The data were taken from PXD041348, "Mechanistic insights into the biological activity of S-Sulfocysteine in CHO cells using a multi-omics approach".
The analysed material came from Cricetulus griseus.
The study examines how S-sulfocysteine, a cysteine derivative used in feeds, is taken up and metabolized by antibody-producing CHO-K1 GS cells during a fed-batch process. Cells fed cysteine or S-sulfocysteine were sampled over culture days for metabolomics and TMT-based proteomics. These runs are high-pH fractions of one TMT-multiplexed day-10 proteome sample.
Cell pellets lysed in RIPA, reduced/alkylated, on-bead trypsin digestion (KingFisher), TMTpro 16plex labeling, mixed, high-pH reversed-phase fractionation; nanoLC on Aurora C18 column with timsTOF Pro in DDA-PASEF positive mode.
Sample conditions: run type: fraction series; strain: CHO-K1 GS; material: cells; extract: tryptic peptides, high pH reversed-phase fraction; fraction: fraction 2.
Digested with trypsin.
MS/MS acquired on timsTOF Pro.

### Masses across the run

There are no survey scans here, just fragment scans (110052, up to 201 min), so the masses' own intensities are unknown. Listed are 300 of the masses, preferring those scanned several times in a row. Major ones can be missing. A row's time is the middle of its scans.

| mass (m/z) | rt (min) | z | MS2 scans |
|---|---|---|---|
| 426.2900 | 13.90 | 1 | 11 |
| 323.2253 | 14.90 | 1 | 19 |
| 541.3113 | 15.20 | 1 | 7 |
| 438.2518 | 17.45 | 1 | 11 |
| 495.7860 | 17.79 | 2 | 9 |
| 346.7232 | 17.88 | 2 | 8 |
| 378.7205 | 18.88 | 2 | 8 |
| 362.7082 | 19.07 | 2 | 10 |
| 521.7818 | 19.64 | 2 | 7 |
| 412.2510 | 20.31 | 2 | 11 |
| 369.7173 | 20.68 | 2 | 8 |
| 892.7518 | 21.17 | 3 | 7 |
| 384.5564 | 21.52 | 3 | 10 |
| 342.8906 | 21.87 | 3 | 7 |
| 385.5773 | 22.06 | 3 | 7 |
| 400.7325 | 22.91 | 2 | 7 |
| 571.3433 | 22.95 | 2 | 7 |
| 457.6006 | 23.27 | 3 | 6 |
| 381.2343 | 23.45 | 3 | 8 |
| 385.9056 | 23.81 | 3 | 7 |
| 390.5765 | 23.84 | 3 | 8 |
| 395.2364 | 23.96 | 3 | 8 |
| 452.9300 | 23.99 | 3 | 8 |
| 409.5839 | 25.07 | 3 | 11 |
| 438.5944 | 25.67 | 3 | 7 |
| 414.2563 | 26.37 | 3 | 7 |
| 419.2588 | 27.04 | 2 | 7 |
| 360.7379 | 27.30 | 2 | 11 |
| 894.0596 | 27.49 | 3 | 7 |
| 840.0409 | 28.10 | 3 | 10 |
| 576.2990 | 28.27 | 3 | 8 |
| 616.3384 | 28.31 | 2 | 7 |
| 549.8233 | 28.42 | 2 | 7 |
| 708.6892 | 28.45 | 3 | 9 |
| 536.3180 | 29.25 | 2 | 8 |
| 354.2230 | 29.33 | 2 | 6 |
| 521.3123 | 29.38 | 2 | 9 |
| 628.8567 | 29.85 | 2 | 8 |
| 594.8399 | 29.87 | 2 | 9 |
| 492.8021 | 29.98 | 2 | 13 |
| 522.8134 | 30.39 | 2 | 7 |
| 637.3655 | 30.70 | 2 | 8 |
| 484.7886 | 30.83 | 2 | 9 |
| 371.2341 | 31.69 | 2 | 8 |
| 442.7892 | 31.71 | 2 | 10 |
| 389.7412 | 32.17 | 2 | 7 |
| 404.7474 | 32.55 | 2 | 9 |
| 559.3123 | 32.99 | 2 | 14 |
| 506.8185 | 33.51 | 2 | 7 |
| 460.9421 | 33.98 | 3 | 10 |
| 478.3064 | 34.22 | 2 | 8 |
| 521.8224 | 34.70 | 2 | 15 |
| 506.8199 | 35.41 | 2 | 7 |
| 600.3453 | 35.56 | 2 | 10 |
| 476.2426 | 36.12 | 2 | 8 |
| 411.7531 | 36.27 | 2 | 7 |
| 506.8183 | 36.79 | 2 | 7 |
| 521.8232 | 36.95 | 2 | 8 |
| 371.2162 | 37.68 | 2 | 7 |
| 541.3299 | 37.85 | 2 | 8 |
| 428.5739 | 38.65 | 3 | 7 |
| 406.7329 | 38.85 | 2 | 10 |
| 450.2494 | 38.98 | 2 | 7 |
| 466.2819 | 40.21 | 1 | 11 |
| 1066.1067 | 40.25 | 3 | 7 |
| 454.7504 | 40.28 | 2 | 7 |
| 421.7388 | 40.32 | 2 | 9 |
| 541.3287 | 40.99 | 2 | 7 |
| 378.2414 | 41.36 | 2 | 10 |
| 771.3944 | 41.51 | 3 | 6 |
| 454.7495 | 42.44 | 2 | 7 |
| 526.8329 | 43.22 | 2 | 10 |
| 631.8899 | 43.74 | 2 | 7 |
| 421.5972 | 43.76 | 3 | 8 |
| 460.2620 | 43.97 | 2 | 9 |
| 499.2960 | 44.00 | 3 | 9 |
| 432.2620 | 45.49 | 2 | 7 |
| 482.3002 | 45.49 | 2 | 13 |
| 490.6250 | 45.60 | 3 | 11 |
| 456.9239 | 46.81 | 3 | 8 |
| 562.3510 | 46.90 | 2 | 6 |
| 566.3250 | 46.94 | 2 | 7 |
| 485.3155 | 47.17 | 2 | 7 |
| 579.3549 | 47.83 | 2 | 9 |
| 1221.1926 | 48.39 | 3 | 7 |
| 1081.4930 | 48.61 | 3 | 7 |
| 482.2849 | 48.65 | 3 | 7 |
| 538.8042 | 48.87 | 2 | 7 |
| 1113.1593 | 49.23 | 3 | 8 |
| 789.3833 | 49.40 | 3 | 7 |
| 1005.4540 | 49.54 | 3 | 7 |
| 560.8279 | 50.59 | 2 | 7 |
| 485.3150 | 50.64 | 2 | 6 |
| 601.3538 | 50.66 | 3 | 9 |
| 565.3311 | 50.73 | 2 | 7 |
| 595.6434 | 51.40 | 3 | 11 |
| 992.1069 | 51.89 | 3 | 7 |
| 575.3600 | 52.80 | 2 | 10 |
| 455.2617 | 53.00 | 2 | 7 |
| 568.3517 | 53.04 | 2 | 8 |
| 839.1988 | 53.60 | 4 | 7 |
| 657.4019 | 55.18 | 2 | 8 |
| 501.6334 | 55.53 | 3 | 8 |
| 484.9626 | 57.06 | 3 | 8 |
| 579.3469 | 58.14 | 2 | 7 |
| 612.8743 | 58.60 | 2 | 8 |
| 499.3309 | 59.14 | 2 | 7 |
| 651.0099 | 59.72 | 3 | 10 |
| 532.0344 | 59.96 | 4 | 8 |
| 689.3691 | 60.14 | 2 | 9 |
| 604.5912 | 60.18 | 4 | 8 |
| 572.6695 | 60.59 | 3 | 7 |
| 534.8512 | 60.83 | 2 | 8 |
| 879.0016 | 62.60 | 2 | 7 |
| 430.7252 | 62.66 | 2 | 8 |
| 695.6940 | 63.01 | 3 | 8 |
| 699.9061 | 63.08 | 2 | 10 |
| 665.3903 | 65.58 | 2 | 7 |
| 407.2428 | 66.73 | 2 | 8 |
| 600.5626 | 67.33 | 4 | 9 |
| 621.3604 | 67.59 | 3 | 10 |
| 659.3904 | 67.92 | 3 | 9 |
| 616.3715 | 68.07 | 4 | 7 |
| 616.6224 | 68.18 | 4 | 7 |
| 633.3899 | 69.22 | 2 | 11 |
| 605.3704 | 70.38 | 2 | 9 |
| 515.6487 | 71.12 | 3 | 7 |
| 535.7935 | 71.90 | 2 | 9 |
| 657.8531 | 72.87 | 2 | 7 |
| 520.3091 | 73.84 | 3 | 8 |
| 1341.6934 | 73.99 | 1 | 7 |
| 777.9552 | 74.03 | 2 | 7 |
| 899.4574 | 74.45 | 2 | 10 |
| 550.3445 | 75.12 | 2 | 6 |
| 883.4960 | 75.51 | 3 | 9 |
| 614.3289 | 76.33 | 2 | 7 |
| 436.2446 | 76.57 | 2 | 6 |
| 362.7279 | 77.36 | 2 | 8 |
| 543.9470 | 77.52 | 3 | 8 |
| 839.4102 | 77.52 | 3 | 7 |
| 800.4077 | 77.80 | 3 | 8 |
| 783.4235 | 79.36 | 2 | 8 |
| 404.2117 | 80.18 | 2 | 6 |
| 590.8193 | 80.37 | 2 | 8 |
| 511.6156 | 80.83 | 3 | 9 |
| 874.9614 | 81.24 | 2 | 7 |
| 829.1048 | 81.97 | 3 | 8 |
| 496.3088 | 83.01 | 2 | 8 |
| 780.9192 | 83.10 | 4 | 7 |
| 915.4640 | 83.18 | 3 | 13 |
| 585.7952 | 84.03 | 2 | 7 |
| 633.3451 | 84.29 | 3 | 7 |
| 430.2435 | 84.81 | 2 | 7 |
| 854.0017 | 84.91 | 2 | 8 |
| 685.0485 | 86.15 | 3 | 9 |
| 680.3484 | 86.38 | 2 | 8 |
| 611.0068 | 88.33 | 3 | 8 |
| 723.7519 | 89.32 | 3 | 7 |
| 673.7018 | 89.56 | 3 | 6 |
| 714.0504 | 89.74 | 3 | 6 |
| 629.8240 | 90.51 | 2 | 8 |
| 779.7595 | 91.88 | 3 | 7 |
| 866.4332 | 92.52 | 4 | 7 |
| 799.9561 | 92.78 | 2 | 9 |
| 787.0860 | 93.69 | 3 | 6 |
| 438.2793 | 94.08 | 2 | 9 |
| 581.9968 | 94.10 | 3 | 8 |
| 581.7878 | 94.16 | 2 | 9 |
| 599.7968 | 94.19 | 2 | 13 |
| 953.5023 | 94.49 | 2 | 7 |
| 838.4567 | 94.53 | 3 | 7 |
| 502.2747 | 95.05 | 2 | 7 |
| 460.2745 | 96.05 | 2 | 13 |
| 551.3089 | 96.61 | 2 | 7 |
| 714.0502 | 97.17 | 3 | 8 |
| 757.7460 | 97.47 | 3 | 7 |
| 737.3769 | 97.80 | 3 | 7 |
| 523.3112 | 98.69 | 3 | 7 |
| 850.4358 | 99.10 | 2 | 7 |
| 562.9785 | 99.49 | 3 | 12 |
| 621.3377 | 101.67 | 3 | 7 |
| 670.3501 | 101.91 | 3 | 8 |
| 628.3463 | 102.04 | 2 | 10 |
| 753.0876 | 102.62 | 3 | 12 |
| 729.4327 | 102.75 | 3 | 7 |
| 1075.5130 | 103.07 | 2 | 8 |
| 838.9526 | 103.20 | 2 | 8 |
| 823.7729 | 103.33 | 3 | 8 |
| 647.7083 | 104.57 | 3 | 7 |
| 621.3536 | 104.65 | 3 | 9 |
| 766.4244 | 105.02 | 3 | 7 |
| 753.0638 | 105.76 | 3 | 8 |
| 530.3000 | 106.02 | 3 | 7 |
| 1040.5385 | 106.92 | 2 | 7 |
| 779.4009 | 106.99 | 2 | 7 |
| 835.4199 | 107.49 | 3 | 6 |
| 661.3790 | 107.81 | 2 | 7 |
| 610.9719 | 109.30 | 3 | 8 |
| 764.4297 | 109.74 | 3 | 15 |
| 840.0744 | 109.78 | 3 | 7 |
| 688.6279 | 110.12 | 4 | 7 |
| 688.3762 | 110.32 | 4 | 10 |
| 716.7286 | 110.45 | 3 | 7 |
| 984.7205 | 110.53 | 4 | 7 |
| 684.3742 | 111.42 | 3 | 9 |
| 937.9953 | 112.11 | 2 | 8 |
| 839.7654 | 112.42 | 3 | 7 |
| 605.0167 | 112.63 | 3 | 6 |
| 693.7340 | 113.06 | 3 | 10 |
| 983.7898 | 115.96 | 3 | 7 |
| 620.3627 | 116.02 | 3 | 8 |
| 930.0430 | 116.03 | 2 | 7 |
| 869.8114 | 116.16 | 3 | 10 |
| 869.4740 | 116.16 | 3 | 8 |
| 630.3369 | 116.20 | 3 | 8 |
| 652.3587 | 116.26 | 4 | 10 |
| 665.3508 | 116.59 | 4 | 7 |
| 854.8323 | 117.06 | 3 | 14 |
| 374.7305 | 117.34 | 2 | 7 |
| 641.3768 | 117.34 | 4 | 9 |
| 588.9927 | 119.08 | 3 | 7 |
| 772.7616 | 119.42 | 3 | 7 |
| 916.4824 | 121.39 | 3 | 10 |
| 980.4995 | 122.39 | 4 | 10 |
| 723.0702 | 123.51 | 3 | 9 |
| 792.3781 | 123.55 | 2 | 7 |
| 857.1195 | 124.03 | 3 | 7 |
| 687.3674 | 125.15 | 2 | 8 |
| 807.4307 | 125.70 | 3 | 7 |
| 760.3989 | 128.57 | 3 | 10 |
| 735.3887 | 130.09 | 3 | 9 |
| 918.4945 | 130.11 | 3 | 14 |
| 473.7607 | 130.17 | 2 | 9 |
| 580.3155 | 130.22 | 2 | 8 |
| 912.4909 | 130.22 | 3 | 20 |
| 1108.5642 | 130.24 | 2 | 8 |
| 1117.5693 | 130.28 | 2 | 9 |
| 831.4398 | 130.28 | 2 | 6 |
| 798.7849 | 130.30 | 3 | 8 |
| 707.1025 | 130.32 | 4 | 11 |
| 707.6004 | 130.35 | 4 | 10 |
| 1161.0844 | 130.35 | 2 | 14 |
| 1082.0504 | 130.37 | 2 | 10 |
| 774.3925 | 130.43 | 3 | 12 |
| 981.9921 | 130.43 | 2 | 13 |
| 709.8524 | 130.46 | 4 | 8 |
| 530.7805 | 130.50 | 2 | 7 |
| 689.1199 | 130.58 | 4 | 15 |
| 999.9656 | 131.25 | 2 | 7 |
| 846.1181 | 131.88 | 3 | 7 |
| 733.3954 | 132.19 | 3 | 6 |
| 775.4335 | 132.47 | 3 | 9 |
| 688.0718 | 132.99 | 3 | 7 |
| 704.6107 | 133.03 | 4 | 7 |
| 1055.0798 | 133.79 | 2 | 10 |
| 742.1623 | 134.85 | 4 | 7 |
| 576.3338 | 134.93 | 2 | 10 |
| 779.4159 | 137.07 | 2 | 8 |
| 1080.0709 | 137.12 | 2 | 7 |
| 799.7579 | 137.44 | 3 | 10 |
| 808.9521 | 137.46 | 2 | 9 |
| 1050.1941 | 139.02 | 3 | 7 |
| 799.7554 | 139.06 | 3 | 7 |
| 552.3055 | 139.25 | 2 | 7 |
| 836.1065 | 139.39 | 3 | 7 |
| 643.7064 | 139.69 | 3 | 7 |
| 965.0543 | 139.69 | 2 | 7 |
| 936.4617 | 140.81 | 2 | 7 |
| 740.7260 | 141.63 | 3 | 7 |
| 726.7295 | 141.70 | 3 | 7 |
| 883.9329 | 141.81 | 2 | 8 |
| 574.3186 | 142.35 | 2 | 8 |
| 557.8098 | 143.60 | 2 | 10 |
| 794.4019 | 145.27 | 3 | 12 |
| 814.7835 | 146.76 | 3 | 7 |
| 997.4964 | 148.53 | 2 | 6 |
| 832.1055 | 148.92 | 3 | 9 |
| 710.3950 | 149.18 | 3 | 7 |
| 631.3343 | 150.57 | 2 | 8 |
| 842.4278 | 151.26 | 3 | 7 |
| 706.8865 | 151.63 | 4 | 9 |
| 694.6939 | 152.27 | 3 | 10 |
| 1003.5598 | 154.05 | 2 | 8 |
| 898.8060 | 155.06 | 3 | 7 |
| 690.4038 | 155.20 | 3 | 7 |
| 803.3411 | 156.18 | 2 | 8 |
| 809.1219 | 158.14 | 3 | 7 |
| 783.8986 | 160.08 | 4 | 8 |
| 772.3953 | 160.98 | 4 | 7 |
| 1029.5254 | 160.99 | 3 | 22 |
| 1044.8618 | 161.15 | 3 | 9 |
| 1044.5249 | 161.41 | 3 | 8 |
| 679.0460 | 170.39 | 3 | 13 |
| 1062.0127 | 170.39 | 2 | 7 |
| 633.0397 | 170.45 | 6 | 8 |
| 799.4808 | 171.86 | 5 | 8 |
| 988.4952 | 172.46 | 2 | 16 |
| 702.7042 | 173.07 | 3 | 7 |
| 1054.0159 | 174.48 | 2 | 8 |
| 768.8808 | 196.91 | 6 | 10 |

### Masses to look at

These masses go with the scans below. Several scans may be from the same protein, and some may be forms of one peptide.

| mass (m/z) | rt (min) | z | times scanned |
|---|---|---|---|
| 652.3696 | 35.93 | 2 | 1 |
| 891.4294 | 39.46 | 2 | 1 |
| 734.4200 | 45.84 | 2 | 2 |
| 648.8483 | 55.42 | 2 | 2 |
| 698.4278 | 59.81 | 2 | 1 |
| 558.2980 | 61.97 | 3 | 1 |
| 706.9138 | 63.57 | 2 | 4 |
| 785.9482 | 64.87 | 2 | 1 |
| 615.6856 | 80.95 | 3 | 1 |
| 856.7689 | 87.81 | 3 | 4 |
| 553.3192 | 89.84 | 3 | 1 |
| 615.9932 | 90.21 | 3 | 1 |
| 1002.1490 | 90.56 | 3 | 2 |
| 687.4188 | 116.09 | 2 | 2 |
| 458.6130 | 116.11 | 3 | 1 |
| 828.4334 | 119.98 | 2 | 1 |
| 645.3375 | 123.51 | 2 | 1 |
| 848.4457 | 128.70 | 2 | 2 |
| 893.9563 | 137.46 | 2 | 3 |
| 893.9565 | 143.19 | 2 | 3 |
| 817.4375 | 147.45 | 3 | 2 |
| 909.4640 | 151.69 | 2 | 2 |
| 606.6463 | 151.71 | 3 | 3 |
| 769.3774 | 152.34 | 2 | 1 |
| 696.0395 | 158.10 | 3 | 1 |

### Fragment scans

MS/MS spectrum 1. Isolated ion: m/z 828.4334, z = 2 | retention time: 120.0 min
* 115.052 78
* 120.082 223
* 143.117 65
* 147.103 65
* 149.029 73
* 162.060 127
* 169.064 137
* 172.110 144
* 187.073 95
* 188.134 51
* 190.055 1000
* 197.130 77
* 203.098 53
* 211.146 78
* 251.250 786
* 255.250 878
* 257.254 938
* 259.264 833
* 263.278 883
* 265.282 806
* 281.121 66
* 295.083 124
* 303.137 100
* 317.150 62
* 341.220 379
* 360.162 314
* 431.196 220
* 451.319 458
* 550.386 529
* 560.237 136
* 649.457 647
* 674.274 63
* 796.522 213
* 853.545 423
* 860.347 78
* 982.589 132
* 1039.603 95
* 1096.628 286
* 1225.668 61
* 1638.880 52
Candidate peptides:
  [+42.0106]-M[+15.9949]LGAEGGEGFVVK[+304.2071] (prob. 99%)
From: Heterogeneous nuclear ribonucleoprotein H isoform X11 (Hnrnph1, A0A8C2M2Q2)
Peaks accounted for:
190.055	b1+
649.457	y3+
550.386	y2+
451.319	y1+
853.545	y5+
360.162	b3+
1096.628	y8+
120.082	imm F
431.196	b4+
796.522	y4+
560.237	b5+
982.589	y6+
162.060	a1+
303.137	b2+
1039.603	y7+
187.073	int. EG
860.347	b9+
674.274	b7+
1225.668	y9+

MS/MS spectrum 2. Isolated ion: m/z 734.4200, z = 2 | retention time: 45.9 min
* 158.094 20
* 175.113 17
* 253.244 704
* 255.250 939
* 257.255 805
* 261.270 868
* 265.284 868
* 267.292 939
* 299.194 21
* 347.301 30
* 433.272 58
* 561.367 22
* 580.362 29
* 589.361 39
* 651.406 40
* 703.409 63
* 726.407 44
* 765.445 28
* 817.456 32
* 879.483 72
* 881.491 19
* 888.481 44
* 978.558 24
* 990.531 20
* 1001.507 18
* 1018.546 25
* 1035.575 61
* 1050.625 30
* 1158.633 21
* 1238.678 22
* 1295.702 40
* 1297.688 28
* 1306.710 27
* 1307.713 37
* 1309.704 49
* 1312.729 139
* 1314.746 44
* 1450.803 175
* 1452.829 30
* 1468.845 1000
Candidate peptides:
  [+304.2071]-QGVNNAEK[+304.2071] (prob. 90%)
From: glutaminase (A0A8C2M5K9)
Peaks accounted for:
879.483	y5+
703.409	b4+
1035.575	y7+
433.272	b1+
888.481	b6+
651.406	y3+
589.361	b3+
817.456	b5+
580.362	y2+
765.445	y4+
1018.546	y7-NH3+
978.558	y6+
561.367	a3+

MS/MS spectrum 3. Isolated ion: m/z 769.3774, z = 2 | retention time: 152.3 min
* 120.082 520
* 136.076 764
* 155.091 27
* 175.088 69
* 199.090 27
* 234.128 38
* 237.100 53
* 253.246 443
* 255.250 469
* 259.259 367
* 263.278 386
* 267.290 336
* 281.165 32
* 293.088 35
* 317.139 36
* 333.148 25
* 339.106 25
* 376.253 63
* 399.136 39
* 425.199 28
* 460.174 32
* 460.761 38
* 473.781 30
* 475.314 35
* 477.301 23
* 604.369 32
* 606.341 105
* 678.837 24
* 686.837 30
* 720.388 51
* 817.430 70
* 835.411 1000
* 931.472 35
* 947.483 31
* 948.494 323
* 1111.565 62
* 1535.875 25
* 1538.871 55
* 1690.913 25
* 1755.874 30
Candidate peptides:
  [+304.2071]-ATENDIYNFF (prob. 99%)
From: Heterogeneous nuclear ribonucleoprotein H isoform X11 (Hnrnph1, A0A8C2M2Q2)
Peaks accounted for:
835.411	b5+
136.076	imm Y
120.082	imm F
948.494	b6+
606.341	b3+
376.253	b1+
1111.565	b7+
720.388	b4+
931.472	b6-NH3+
477.301	b2+

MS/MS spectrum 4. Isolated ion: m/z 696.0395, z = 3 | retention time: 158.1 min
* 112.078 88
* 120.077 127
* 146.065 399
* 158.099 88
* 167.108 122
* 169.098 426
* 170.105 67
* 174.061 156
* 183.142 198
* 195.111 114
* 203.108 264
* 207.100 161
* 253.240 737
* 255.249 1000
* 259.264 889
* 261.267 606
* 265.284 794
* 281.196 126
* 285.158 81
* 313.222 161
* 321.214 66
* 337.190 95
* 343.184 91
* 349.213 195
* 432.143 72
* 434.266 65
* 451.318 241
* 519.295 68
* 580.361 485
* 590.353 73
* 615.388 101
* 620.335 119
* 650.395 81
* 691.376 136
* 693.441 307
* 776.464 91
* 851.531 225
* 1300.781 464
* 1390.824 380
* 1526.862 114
Candidate peptides:
  [+42.0106]-MEEPLGSPPAALSALEK[+304.2071] (prob. 90%)
From: RILP-like protein 1 (Rilpl1, A0A8C2MV89)
Peaks accounted for:
580.361	y2+
1300.781	y10+
146.065	a1+
693.441	y3+
451.318	y1+
851.531	y5+
174.061	b1+
432.143	b3+

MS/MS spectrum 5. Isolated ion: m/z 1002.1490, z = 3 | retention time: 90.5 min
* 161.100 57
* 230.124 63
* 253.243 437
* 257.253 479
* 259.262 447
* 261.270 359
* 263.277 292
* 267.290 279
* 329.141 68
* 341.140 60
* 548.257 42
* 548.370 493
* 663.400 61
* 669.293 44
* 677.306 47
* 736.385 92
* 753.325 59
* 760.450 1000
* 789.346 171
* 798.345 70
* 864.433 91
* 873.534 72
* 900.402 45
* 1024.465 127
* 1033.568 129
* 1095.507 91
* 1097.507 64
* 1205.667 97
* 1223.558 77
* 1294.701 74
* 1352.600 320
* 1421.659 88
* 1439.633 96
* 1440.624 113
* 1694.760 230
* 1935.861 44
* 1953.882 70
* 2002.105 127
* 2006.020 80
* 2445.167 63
Candidate peptides:
  [+304.2071]-SDTQQC[+57.0215]AQESSSVSTAC[+57.0215]LPDPK[+304.2071] (prob. 99%)
From: Tissue-type plasminogen activator (I79_010093, G3HHH6)
Peaks accounted for:
760.450	y4+
548.370	y2+
1352.600	b9+
1694.760	b13-H2O+
1033.568	y6+
1024.465	b6+
1440.624	b10+ 13C
1439.633	b10+
736.385	b4+
1095.507	b7+
864.433	b5+
1223.558	b8+
873.534	y5+
1953.882	b16-H2O+
663.400	y3+

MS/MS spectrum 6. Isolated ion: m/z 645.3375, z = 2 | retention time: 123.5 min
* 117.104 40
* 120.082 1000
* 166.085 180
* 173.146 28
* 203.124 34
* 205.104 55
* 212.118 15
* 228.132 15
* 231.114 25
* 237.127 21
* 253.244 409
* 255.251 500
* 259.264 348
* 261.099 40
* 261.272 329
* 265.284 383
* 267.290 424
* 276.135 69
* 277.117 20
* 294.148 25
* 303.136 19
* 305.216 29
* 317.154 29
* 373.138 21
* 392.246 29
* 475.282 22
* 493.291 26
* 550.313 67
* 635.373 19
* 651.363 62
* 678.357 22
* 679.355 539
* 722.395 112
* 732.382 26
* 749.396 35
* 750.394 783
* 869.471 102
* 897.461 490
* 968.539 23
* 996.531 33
Candidate peptides:
  [+304.2071]-STGEAFVQF (prob. 99%)
From: Heterogeneous nuclear ribonucleoprotein H isoform X11 (Hnrnph1, A0A8C2M2Q2)
Peaks accounted for:
120.082	imm F
750.394	b5+
679.355	b4+
897.461	b6+
166.085	y1+
722.395	a5+
869.471	a6+
276.135	y2-H2O+
550.313	b3+
651.363	a4+
996.531	b7+
305.216	tag ion
392.246	b1+
732.382	b5-H2O+
493.291	b2+
294.148	y2+
968.539	a7+
475.282	b2-H2O+
277.117	y2-NH3+
228.132	int. VQ

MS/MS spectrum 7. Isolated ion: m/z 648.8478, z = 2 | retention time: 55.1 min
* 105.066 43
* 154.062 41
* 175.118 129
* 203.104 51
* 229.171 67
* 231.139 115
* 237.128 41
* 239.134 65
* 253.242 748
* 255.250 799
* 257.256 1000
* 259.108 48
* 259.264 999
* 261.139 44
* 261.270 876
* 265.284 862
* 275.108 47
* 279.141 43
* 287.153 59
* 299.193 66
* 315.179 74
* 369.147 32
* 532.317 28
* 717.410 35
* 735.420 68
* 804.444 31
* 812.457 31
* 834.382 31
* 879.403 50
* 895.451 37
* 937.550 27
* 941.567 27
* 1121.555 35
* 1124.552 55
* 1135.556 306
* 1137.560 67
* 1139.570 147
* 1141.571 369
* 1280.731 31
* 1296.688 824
Candidate peptides:
  [+304.2071]-LTESC[+57.0215]VQR (prob. 75%)
From: Iron-sulfur cluster assembly 2 homolog, mitochondrial (Isca2, G3I937), if the peptide is right
Peaks accounted for:
1296.688	prec+
175.118	y1+
735.420	b4+
879.403	y7+
895.451	b5+
717.410	b4-H2O+

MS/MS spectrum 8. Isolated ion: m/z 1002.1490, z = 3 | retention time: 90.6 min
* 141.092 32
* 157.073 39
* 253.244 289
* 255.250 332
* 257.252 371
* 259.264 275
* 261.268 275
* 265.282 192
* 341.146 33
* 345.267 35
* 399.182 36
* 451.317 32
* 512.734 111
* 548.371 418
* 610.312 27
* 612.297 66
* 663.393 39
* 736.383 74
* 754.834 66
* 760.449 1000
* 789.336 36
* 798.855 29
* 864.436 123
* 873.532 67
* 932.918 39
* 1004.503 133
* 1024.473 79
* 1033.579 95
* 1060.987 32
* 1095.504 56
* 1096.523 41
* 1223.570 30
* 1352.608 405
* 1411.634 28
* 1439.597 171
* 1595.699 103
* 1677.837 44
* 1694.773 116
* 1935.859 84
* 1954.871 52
Same precursor as scan 5 and at about the same time. Shared peaks include scan 5's b7+, b8+, b9+, y2+, y3+, y4+, y5+ and y6+.
Candidate peptides:
  [+304.2071]-SDTQQC[+57.0215]AQESSSVSTAC[+57.0215]LPDPK[+304.2071] (prob. 99%)
From: Tissue-type plasminogen activator (I79_010093, G3HHH6)
Peaks accounted for:
760.449	y4+
548.371	y2+
1352.608	b9+
864.436	b5+
1694.773	b13-H2O+
1595.699	b12-H2O+
1033.579	y6+
1024.473	b6+
736.383	b4+
873.532	y5+
1095.504	b7+
1954.871	b16-NH3+
663.393	y3+
451.317	y1+
1223.570	b8+

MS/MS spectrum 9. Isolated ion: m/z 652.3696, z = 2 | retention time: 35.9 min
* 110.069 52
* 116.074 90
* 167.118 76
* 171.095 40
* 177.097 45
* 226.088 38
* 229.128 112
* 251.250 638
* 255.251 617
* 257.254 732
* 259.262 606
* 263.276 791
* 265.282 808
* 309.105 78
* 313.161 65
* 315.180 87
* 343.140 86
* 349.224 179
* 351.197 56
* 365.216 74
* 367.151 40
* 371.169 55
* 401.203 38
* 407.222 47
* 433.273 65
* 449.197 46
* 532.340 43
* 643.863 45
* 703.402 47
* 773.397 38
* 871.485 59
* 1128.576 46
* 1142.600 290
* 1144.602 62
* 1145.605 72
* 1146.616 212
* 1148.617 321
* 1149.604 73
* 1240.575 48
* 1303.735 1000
Candidate peptides:
  [+304.2071]-QVGNQQVAR (prob. 90%)
From: Mannosyltransferase (Pigb, A0A9J7FTZ9)
Peaks accounted for:
1303.735	prec+
229.128	y2-NH3+
433.273	b1+
871.485	y8+
703.402	b4+
643.863	prec-NH3++
532.340	b2+

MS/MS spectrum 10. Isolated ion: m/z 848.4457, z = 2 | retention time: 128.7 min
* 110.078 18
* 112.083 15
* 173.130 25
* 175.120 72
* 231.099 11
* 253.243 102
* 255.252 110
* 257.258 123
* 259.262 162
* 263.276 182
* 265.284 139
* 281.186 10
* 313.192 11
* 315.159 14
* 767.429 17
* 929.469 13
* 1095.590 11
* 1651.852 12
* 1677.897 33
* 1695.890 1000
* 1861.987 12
Candidate peptides:
  [+304.2071]-FSLDTVINPDDR (prob. 60%)
From: Iron-sulfur cluster assembly 2 homolog, mitochondrial (Isca2, G3I937), if the peptide is right
Peaks accounted for:
1695.890	prec+
175.120	y1+
767.429	b4+
929.469	y8+

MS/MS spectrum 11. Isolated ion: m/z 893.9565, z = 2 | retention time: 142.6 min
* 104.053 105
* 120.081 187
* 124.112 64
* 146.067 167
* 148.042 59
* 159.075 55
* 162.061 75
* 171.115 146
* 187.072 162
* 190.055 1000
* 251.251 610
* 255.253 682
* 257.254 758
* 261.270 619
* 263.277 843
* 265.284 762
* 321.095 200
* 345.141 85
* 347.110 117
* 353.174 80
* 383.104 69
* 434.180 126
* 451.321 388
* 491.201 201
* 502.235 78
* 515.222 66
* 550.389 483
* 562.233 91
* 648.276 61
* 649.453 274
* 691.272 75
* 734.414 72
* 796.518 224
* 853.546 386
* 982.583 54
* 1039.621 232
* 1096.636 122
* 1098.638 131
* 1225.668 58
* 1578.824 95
Relative to scan 1, the neutral mass is about 131.05 Da heavier. Recurring here: that scan's y2+, y3+, y4+, y5+, y6+, y7+, y8+ and y9+. Shifted by that mass: scan 1's b2+ to 434.180 (b3+ here), b3+ to 491.201 (b4+ here), b4+ to 562.233 (b5+ here), b5+ to 691.272 (b6+ here).
Candidate peptides:
  [+42.0106]-M[+15.9949]MLGAEGGEGFVVK[+304.2071] (prob. 95%)
From: Heterogeneous nuclear ribonucleoprotein H isoform X11 (Hnrnph1, A0A8C2M2Q2)
Peaks accounted for:
190.055	b1+
550.389	y2+
451.321	y1+
853.546	y5+
649.453	y3+
1039.621	y7+
796.518	y4+
491.201	b4+
321.095	b2+
120.081	imm F
187.072	int. EG
171.115	int. LG
434.180	b3+
1096.636	y8+
104.053	imm M
562.233	b5+
162.061	a1+
691.272	b6+
1225.668	y9+
159.075	int. EG-CO
982.583	y6+

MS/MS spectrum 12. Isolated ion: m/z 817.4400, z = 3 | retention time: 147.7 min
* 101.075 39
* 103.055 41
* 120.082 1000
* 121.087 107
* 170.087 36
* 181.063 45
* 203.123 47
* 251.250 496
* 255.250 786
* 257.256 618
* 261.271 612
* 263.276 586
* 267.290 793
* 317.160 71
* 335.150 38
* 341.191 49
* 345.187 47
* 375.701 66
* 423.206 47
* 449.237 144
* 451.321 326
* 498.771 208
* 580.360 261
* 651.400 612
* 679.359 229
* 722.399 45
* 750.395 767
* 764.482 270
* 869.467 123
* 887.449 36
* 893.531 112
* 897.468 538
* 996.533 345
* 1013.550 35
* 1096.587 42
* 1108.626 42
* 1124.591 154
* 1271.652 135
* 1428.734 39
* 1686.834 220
Relative to scan 6, the neutral mass is about 1160.64 Da heavier. Shared peaks include scan 6's b4+, b5+, b6+ and b7+.
Candidate peptides:
  [+304.2071]-STGEAFVQFASQEIAEK[+304.2071] (prob. 99%)
From: Heterogeneous nuclear ribonucleoprotein H isoform X11 (Hnrnph1, A0A8C2M2Q2)
Peaks accounted for:
120.082	imm F
750.395	b5+
651.400	y3+
897.468	b6+
996.533	b7+
451.321	y1+
764.482	y4+
580.360	y2+
679.359	b4+
1686.834	b13+
1124.591	b8+
1271.652	b9+
869.467	a6+
893.531	y5+
121.087	imm F 13C
722.399	a5+
1108.626	y7+

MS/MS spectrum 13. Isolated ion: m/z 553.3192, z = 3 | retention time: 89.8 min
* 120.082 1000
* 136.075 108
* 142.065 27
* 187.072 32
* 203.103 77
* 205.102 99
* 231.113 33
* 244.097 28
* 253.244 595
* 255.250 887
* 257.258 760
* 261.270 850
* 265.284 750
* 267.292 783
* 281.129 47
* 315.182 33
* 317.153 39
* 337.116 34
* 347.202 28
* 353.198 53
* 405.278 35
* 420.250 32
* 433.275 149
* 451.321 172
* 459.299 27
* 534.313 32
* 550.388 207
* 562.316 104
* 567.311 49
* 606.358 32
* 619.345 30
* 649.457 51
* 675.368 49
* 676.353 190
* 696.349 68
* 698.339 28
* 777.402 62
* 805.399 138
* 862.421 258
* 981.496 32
Relative to scan 1, this peptide measures about 2.08 Da heavier. Shared peaks include that scan's y1+, y2+ and y3+. Shifted by that mass: scan 1's b4+ to 433.275 (b2+ here), b5+ to 562.316 (b3+ here), b7+ to 676.353 (b5+ here), b9+ to 862.421 (b7+ here).
Candidate peptides:
  [+304.2071]-GAEGGEGFVVK[+304.2071] (prob. 99%)
From: Heterogeneous nuclear ribonucleoprotein H isoform X11 (Hnrnph1, A0A8C2M2Q2)
Peaks accounted for:
120.082	imm F
862.421	b7+
550.388	y2+
676.353	b5+
451.321	y1+
433.275	b2+
805.399	b6+
562.316	b3+
777.402	a6+
649.457	y3+
405.278	a2+
534.313	a3+
619.345	b4+

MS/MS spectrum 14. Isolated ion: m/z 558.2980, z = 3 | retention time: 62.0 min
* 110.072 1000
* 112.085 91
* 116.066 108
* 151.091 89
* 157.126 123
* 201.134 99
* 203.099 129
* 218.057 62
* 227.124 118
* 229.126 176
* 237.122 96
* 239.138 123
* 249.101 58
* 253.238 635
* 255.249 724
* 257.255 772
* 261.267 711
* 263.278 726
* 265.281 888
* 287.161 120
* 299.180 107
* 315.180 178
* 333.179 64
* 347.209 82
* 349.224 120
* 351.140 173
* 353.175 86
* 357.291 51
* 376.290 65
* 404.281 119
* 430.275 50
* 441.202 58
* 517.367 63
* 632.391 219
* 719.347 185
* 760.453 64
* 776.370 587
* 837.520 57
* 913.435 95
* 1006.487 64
Candidate peptides:
  [+304.2071]-VIDQHGC[+57.0215]EAIAR (prob. 99%)
From: RILP-like protein 1 (Rilpl1, A0A8C2MV89)
Peaks accounted for:
110.072	imm H
776.370	y7+
632.391	b3+
719.347	y6+
229.126	y2-NH3+
404.281	b1+
913.435	y8+
112.085	imm R-NH3
376.290	a1+
760.453	b4+
517.367	b2+
430.275	y4+

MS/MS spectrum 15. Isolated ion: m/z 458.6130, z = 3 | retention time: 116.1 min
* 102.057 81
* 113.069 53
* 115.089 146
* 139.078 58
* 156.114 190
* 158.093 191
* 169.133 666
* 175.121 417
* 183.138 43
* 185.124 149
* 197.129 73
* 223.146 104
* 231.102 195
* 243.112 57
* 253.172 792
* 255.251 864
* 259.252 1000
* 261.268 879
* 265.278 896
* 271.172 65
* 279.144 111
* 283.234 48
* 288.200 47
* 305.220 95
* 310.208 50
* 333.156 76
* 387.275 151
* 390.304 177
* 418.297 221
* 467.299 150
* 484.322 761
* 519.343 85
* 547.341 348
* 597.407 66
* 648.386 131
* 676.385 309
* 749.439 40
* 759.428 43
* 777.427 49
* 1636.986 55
Candidate peptides:
  [+304.2071]-LEETLPVIR (prob. 99%)
From: ATPase Asna1 (ASNA1, A0A061IEH0)
Peaks accounted for:
484.322	y4+
175.121	y1+
547.341	b2+
676.385	b3+
418.297	b1+
158.093	y1-NH3+
390.304	a1+
387.275	y3+
467.299	y4-NH3+
648.386	a3+
519.343	a2+
597.407	y5+
271.172	y2-NH3+
777.427	b4+
288.200	y2+
759.428	b4-H2O+
749.439	a4+

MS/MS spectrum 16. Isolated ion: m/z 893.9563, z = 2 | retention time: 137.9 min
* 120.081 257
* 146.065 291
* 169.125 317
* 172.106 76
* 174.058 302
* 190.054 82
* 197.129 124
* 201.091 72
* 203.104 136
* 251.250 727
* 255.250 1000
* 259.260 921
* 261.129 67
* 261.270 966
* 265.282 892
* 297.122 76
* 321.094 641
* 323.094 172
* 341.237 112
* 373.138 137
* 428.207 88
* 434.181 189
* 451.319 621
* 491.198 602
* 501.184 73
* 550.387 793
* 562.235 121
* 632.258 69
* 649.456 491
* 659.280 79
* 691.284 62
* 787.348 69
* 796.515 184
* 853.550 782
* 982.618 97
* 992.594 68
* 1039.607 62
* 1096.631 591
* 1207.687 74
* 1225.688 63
Same precursor as scan 11, but 5 min earlier. A modification may sit on another residue here, which would move the fragments between the two sites. Recurring here: that scan's b5+, b6+, y1+, y2+, y3+, y5+, y7+ and y8+.
Candidate peptides:
  [+42.0106]-MM[+15.9949]LGAEGGEGFVVK[+304.2071] (prob. 85%)
  [+42.0106]-M[+15.9949]MLGAEGGEGFVVK[+304.2071] (prob. 15%)
From: Heterogeneous nuclear ribonucleoprotein H isoform X11 (Hnrnph1, A0A8C2M2Q2)
Fragments explained for the leading candidate:
550.387	y2+
853.550	y5+
321.094	b2+
451.319	y1+
491.198	b4+
1096.631	y8+
649.456	y3+
174.058	b1+
146.065	a1+
120.081	imm F
434.181	b3+
373.138	int. EGGE
562.235	b5+
1039.607	y7+
691.284	b6+

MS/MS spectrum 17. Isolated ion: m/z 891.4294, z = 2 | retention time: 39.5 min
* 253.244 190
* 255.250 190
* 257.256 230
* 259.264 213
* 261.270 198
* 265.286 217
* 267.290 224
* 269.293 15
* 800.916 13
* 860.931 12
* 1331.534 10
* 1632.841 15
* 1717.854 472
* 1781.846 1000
Candidate peptides:
  [+304.2071]-SSAC[+57.0215]QM[+15.9949]C[+57.0215]GEK[+304.2071] (prob. 60%)
From: Tetraspanin-31 (Tspan31, G3HW56), if the peptide is right
Peaks accounted for:
1781.846	prec+
1331.534	b9+

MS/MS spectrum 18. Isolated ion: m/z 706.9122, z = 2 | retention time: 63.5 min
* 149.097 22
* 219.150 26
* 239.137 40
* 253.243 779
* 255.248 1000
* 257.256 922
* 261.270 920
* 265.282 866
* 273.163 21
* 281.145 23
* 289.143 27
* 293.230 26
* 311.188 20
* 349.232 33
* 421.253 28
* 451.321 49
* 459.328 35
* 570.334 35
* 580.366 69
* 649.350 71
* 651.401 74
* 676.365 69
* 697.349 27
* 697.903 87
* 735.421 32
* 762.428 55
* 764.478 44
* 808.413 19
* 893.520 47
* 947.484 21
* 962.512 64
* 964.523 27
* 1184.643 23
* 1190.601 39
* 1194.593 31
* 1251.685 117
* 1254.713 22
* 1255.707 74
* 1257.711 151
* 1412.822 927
Candidate peptides:
  [+304.2071]-SQEIAEK[+304.2071] (prob. 45%)
  [+304.2071]-SQELAEK[+304.2071] (prob. 45%)
From: Heterogeneous nuclear ribonucleoprotein H isoform X11 (Hnrnph1, A0A8C2M2Q2)
Fragments explained for the leading candidate:
1412.822	prec+
697.903	prec-H2O++
651.401	y3+
649.350	b3+
580.366	y2+
962.512	b6+
762.428	b4+
451.321	y1+
893.520	y5+
764.478	y4+

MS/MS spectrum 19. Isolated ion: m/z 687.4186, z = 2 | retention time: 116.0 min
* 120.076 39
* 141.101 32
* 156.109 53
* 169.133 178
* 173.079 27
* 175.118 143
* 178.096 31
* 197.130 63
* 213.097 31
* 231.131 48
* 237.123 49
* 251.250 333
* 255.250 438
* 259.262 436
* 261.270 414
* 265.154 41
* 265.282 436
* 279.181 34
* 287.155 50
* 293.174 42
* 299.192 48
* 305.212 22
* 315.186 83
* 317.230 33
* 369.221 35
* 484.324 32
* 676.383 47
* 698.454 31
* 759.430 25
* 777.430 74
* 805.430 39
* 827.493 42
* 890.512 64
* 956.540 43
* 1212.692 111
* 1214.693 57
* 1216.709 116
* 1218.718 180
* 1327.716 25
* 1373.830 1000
Same neutral mass as scan 15, in a different charge state and at about the same time. Recurring here: that scan's b3+, b4+, y1+ and y4+.
Candidate peptides:
  [+304.2071]-LEETLPVIR (prob. 90%)
From: ATPase Asna1 (ASNA1, A0A061IEH0)
Peaks accounted for:
1373.830	prec+
175.118	y1+
777.430	b4+
890.512	b5+
676.383	b3+
956.540	y8+
827.493	y7+
484.324	y4+
698.454	y6+
305.212	tag ion

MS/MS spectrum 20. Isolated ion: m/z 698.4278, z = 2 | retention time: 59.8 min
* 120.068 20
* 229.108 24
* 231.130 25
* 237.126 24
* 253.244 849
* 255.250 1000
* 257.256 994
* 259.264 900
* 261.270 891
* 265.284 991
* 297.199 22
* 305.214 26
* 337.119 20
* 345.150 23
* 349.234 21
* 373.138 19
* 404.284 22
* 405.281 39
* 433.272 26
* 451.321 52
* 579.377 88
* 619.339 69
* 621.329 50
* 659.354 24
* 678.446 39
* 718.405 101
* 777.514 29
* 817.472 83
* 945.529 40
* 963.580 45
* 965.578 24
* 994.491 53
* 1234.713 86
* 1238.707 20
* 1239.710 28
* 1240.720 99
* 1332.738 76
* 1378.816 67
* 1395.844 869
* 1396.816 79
Candidate peptides:
  [+304.2071]-QGEVVQK[+304.2071] (prob. 90%)
From: Negative elongation factor complex member B (A0A8C2M7C9)
Peaks accounted for:
1395.844	prec+
718.405	b4+
579.377	y2+
817.472	b5+
619.339	b3+
451.321	y1+
963.580	y6+
945.529	b6+
405.281	a1+
678.446	y3+
777.514	y4+
305.214	tag ion
433.272	b1+

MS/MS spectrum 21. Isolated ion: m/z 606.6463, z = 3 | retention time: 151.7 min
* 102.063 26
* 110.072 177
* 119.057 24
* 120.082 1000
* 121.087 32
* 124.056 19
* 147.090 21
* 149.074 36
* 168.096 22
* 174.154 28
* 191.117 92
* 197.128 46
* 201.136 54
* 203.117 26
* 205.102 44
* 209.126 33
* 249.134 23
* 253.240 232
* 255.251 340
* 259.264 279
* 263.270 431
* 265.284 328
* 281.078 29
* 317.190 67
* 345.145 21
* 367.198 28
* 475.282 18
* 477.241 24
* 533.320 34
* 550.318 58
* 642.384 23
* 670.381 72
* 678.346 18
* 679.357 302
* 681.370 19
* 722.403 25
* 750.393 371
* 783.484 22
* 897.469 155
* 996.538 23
Compared with scan 6, the neutral mass is about 528.26 Da heavier. Shared peaks include that scan's b3+, b4+, b5+, b6+ and b7+.
Candidate peptides:
  [+304.2071]-STGEAFVQFASQEI (prob. 65%)
From: Heterogeneous nuclear ribonucleoprotein H isoform X11 (Hnrnph1, A0A8C2M2Q2), if the peptide is right
Peaks accounted for:
120.082	imm F
750.393	b5+
679.357	b4+
897.469	b6+
550.318	b3+
121.087	imm F 13C
722.403	a5+
996.538	b7+
345.145	int. SQE
475.282	b2-H2O+

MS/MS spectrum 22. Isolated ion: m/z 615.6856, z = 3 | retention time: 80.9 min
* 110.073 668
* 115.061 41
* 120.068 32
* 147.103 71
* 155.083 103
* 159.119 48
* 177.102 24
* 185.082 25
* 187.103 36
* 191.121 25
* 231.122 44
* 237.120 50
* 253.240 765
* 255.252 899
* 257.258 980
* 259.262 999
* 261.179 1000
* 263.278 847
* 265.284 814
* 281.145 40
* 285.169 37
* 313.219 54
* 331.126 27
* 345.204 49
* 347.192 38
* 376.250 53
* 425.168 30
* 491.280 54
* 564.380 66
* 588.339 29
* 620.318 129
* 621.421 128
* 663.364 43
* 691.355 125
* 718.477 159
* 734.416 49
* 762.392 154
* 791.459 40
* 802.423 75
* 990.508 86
Candidate peptides:
  [+304.2071]-ADEAALDHPGLK[+304.2071] (prob. 99%)
From: COMM domain-containing protein 3 (LOC100754672, A0A3L7I2B0)
Peaks accounted for:
110.073	imm H
718.477	y4+
762.392	b5+
620.318	b3+
621.421	y3+
691.355	b4+
990.508	b7+
491.280	b2+
376.250	b1+
663.364	a4+

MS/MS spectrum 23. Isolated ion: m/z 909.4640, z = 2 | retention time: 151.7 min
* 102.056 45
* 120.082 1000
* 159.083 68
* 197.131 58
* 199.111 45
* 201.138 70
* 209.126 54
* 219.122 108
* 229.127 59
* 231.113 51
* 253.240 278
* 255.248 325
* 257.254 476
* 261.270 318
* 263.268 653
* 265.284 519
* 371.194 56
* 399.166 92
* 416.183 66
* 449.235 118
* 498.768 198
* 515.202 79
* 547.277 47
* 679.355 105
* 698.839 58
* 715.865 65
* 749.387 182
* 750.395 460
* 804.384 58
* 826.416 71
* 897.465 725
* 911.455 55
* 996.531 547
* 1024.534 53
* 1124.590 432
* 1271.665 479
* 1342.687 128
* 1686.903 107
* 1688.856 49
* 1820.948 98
Relative to scan 6, this peptide measures about 528.25 Da heavier. Shared peaks include that scan's b4+, b5+, b6+ and b7+.
Candidate peptides:
  [+304.2071]-STGEAFVQFASQEI (prob. 99%)
From: Heterogeneous nuclear ribonucleoprotein H isoform X11 (Hnrnph1, A0A8C2M2Q2)
Peaks accounted for:
120.082	imm F
897.465	b6+
996.531	b7+
1271.665	b9+
750.395	b5+
1124.590	b8+
1342.687	b10+
679.355	b4+
804.384	y7-H2O+
371.194	y3-H2O+
547.277	y5+
102.056	imm E

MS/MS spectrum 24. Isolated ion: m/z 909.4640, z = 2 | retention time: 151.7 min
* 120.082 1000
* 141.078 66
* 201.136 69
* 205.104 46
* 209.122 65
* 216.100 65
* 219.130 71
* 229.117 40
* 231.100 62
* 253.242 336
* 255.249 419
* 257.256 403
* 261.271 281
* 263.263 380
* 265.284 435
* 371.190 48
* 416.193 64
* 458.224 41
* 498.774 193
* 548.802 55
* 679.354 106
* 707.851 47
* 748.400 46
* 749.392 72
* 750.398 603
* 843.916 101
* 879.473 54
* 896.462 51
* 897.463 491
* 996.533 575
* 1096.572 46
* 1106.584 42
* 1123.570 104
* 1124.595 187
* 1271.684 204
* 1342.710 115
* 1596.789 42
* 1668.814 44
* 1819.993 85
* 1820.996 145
The same precursor as scan 23 and at about the same time. Shared peaks include scan 23's b4+, b5+, b6+, b7+, b8+, b9+ and b10+.
Candidate peptides:
  [+304.2071]-STGEAFVQFASQEI (prob. 99%)
From: Heterogeneous nuclear ribonucleoprotein H isoform X11 (Hnrnph1, A0A8C2M2Q2)
Peaks accounted for:
120.082	imm F
750.398	b5+
996.533	b7+
897.463	b6+
1271.684	b9+
1124.595	b8+
1342.710	b10+
679.354	b4+
216.100	int. SQ
371.190	y3-H2O+
1668.814	b13-H2O+
1106.584	b8-H2O+
458.224	y4-H2O+

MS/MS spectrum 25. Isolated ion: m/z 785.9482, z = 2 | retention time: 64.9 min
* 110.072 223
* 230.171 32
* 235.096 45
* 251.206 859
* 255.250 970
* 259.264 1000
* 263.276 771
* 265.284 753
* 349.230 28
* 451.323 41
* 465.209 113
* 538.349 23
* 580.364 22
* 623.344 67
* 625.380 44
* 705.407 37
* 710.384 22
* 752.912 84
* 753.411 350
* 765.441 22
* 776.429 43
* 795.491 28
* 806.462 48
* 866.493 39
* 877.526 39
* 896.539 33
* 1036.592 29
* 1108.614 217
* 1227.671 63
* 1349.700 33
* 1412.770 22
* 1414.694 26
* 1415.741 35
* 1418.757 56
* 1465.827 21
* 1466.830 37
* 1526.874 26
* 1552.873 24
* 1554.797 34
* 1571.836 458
Candidate peptides:
  [+304.2071]-ETGITANEK[+304.2071] (prob. 90%)
From: N(6)-adenosine-methyltransferase non-catalytic subunit METTL14 (Mettl14, A0A9J7JD66)
Peaks accounted for:
806.462	b5+
451.323	y1+
866.493	y5+
705.407	b4+
1036.592	y7+
765.441	y4+
580.364	y2+

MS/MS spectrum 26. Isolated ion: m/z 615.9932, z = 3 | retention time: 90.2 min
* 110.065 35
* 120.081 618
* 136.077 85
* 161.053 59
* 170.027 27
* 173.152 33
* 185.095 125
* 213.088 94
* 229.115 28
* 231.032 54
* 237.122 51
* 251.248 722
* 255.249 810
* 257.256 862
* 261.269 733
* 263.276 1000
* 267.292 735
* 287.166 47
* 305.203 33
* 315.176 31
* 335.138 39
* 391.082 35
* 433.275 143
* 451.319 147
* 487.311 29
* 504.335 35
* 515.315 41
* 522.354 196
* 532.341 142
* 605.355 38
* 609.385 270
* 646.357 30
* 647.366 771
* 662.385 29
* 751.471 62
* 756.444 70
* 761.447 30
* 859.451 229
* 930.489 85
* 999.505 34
Candidate peptides:
  [+304.2071]-QVDPDAC[+57.0215]FSAK[+304.2071] (prob. 99%)
From: Non-selective voltage-gated ion channel VDAC1 (I79_004334, G3H2C6)
Peaks accounted for:
647.366	b3+
120.081	imm F
609.385	y3+
859.451	b5+
522.354	y2+
451.319	y1+
433.275	b1+
532.341	b2+
930.489	b6+
756.444	y4+
515.315	b2-NH3+
305.203	y3++

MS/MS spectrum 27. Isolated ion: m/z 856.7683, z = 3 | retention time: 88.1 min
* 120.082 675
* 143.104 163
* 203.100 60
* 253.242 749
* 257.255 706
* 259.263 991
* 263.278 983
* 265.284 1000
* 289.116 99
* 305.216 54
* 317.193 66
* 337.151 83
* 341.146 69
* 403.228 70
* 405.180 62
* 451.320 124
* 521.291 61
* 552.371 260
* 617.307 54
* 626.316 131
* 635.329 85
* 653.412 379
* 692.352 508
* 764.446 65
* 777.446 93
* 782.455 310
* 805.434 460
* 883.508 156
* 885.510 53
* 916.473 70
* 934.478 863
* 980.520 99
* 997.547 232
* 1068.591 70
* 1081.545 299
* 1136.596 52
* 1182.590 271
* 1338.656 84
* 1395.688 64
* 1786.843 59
Candidate peptides:
  [+304.2071]-SENGLEFTSSGSANTETTK[+304.2071] (prob. 99%)
From: Non-selective voltage-gated ion channel VDAC1 (I79_004334, G3H2C6)
Peaks accounted for:
934.478	b6+
120.082	imm F
692.352	b4+
805.434	b5+
653.412	y3+
782.455	y4+
1081.545	b7+
1182.590	b8+
552.371	y2+
997.547	y6+
883.508	y5+
451.320	y1+
980.520	y6-NH3+
777.446	a5+
635.329	b3+
1338.656	b10-H2O+
1068.591	y7+
916.473	b6-H2O+
764.446	y4-H2O+
1395.688	b11-H2O+
521.291	b2+
203.100	int. TT
1786.843	b15+
305.216	tag ion

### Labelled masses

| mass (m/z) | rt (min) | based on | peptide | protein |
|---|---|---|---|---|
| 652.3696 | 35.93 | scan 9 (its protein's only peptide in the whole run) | [+304.2071]-QVGNQQVAR | Pigb (rests on one peptide) |
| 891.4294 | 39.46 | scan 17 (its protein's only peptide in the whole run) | [+304.2071]-SSAC[+57.0215]QM[+15.9949]C[+57.0215]GEK[+304.2071] (uncertain) | Tspan31, if the peptide is right (rests on one peptide) |
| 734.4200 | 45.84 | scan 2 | [+304.2071]-QGVNNAEK[+304.2071] | glutaminase (A0A8C2M5K9) |
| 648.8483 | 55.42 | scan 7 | [+304.2071]-LTESC[+57.0215]VQR (uncertain) | Isca2, if the peptide is right |
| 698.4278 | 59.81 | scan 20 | [+304.2071]-QGEVVQK[+304.2071] | Negative elongation factor complex member B (A0A8C2M7C9) |
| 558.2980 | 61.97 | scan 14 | [+304.2071]-VIDQHGC[+57.0215]EAIAR | Rilpl1 |
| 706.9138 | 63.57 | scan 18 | [+304.2071]-SQEIAEK[+304.2071] (I or L uncertain) | Hnrnph1 |
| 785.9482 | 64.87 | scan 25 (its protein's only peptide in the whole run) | [+304.2071]-ETGITANEK[+304.2071] | Mettl14 (rests on one peptide) |
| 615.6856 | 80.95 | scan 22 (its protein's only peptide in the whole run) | [+304.2071]-ADEAALDHPGLK[+304.2071] | COMM domain-containing protein 3 (A0A3L7I2B0) (rests on one peptide) |
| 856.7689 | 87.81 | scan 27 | [+304.2071]-SENGLEFTSSGSANTETTK[+304.2071] | Non-selective voltage-gated ion channel VDAC1 (G3H2C6) |
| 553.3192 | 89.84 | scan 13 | [+304.2071]-GAEGGEGFVVK[+304.2071] | Hnrnph1 |
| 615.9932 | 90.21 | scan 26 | [+304.2071]-QVDPDAC[+57.0215]FSAK[+304.2071] | Non-selective voltage-gated ion channel VDAC1 (G3H2C6) |
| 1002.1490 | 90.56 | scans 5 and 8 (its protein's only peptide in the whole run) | [+304.2071]-SDTQQC[+57.0215]AQESSSVSTAC[+57.0215]LPDPK[+304.2071] | Tissue-type plasminogen activator (G3HHH6) (rests on one peptide) |
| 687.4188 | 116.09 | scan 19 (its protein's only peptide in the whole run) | [+304.2071]-LEETLPVIR | ASNA1 (rests on one peptide) |
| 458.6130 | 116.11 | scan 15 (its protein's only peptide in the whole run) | [+304.2071]-LEETLPVIR | ASNA1 (rests on one peptide) |
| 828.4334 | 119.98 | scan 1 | [+42.0106]-M[+15.9949]LGAEGGEGFVVK[+304.2071] | Hnrnph1 |
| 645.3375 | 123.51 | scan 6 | [+304.2071]-STGEAFVQF | Hnrnph1 |
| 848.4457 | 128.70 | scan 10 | [+304.2071]-FSLDTVINPDDR (uncertain) | Isca2, if the peptide is right |
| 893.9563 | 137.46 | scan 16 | [+42.0106]-MM[+15.9949]LGAEGGEGFVVK[+304.2071] (site uncertain) | Hnrnph1 |
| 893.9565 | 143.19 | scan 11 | [+42.0106]-M[+15.9949]MLGAEGGEGFVVK[+304.2071] | Hnrnph1 |
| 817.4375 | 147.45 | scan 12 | [+304.2071]-STGEAFVQFASQEIAEK[+304.2071] | Hnrnph1 |
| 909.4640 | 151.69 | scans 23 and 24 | [+304.2071]-STGEAFVQFASQEI | Hnrnph1 |
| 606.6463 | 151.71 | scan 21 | [+304.2071]-STGEAFVQFASQEI (uncertain) | Hnrnph1, if the peptide is right |
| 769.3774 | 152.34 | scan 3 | [+304.2071]-ATENDIYNFF | Hnrnph1 |
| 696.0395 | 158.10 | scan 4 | [+42.0106]-MEEPLGSPPAALSALEK[+304.2071] | Rilpl1 |

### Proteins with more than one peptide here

- Scans 1, 3, 6, 11, 12, 13, 16, 18, 23 and 24: 8 peptides of Heterogeneous nuclear ribonucleoprotein H isoform X11 (Hnrnph1, A0A8C2M2Q2). These scans cover residues 1-14, 151-167 and 300-309 of its 472 residues. Scan 21 may belong here too.
- Scans 4 and 14: 2 peptides of RILP-like protein 1 (Rilpl1, A0A8C2MV89). These scans cover residues 1-17 and 41-52 of its 405 residues.
- Scans 26 and 27: 2 peptides of Non-selective voltage-gated ion channel VDAC1 (I79_004334, G3H2C6). These scans cover residues 35-53 and 226-236 of its 484 residues.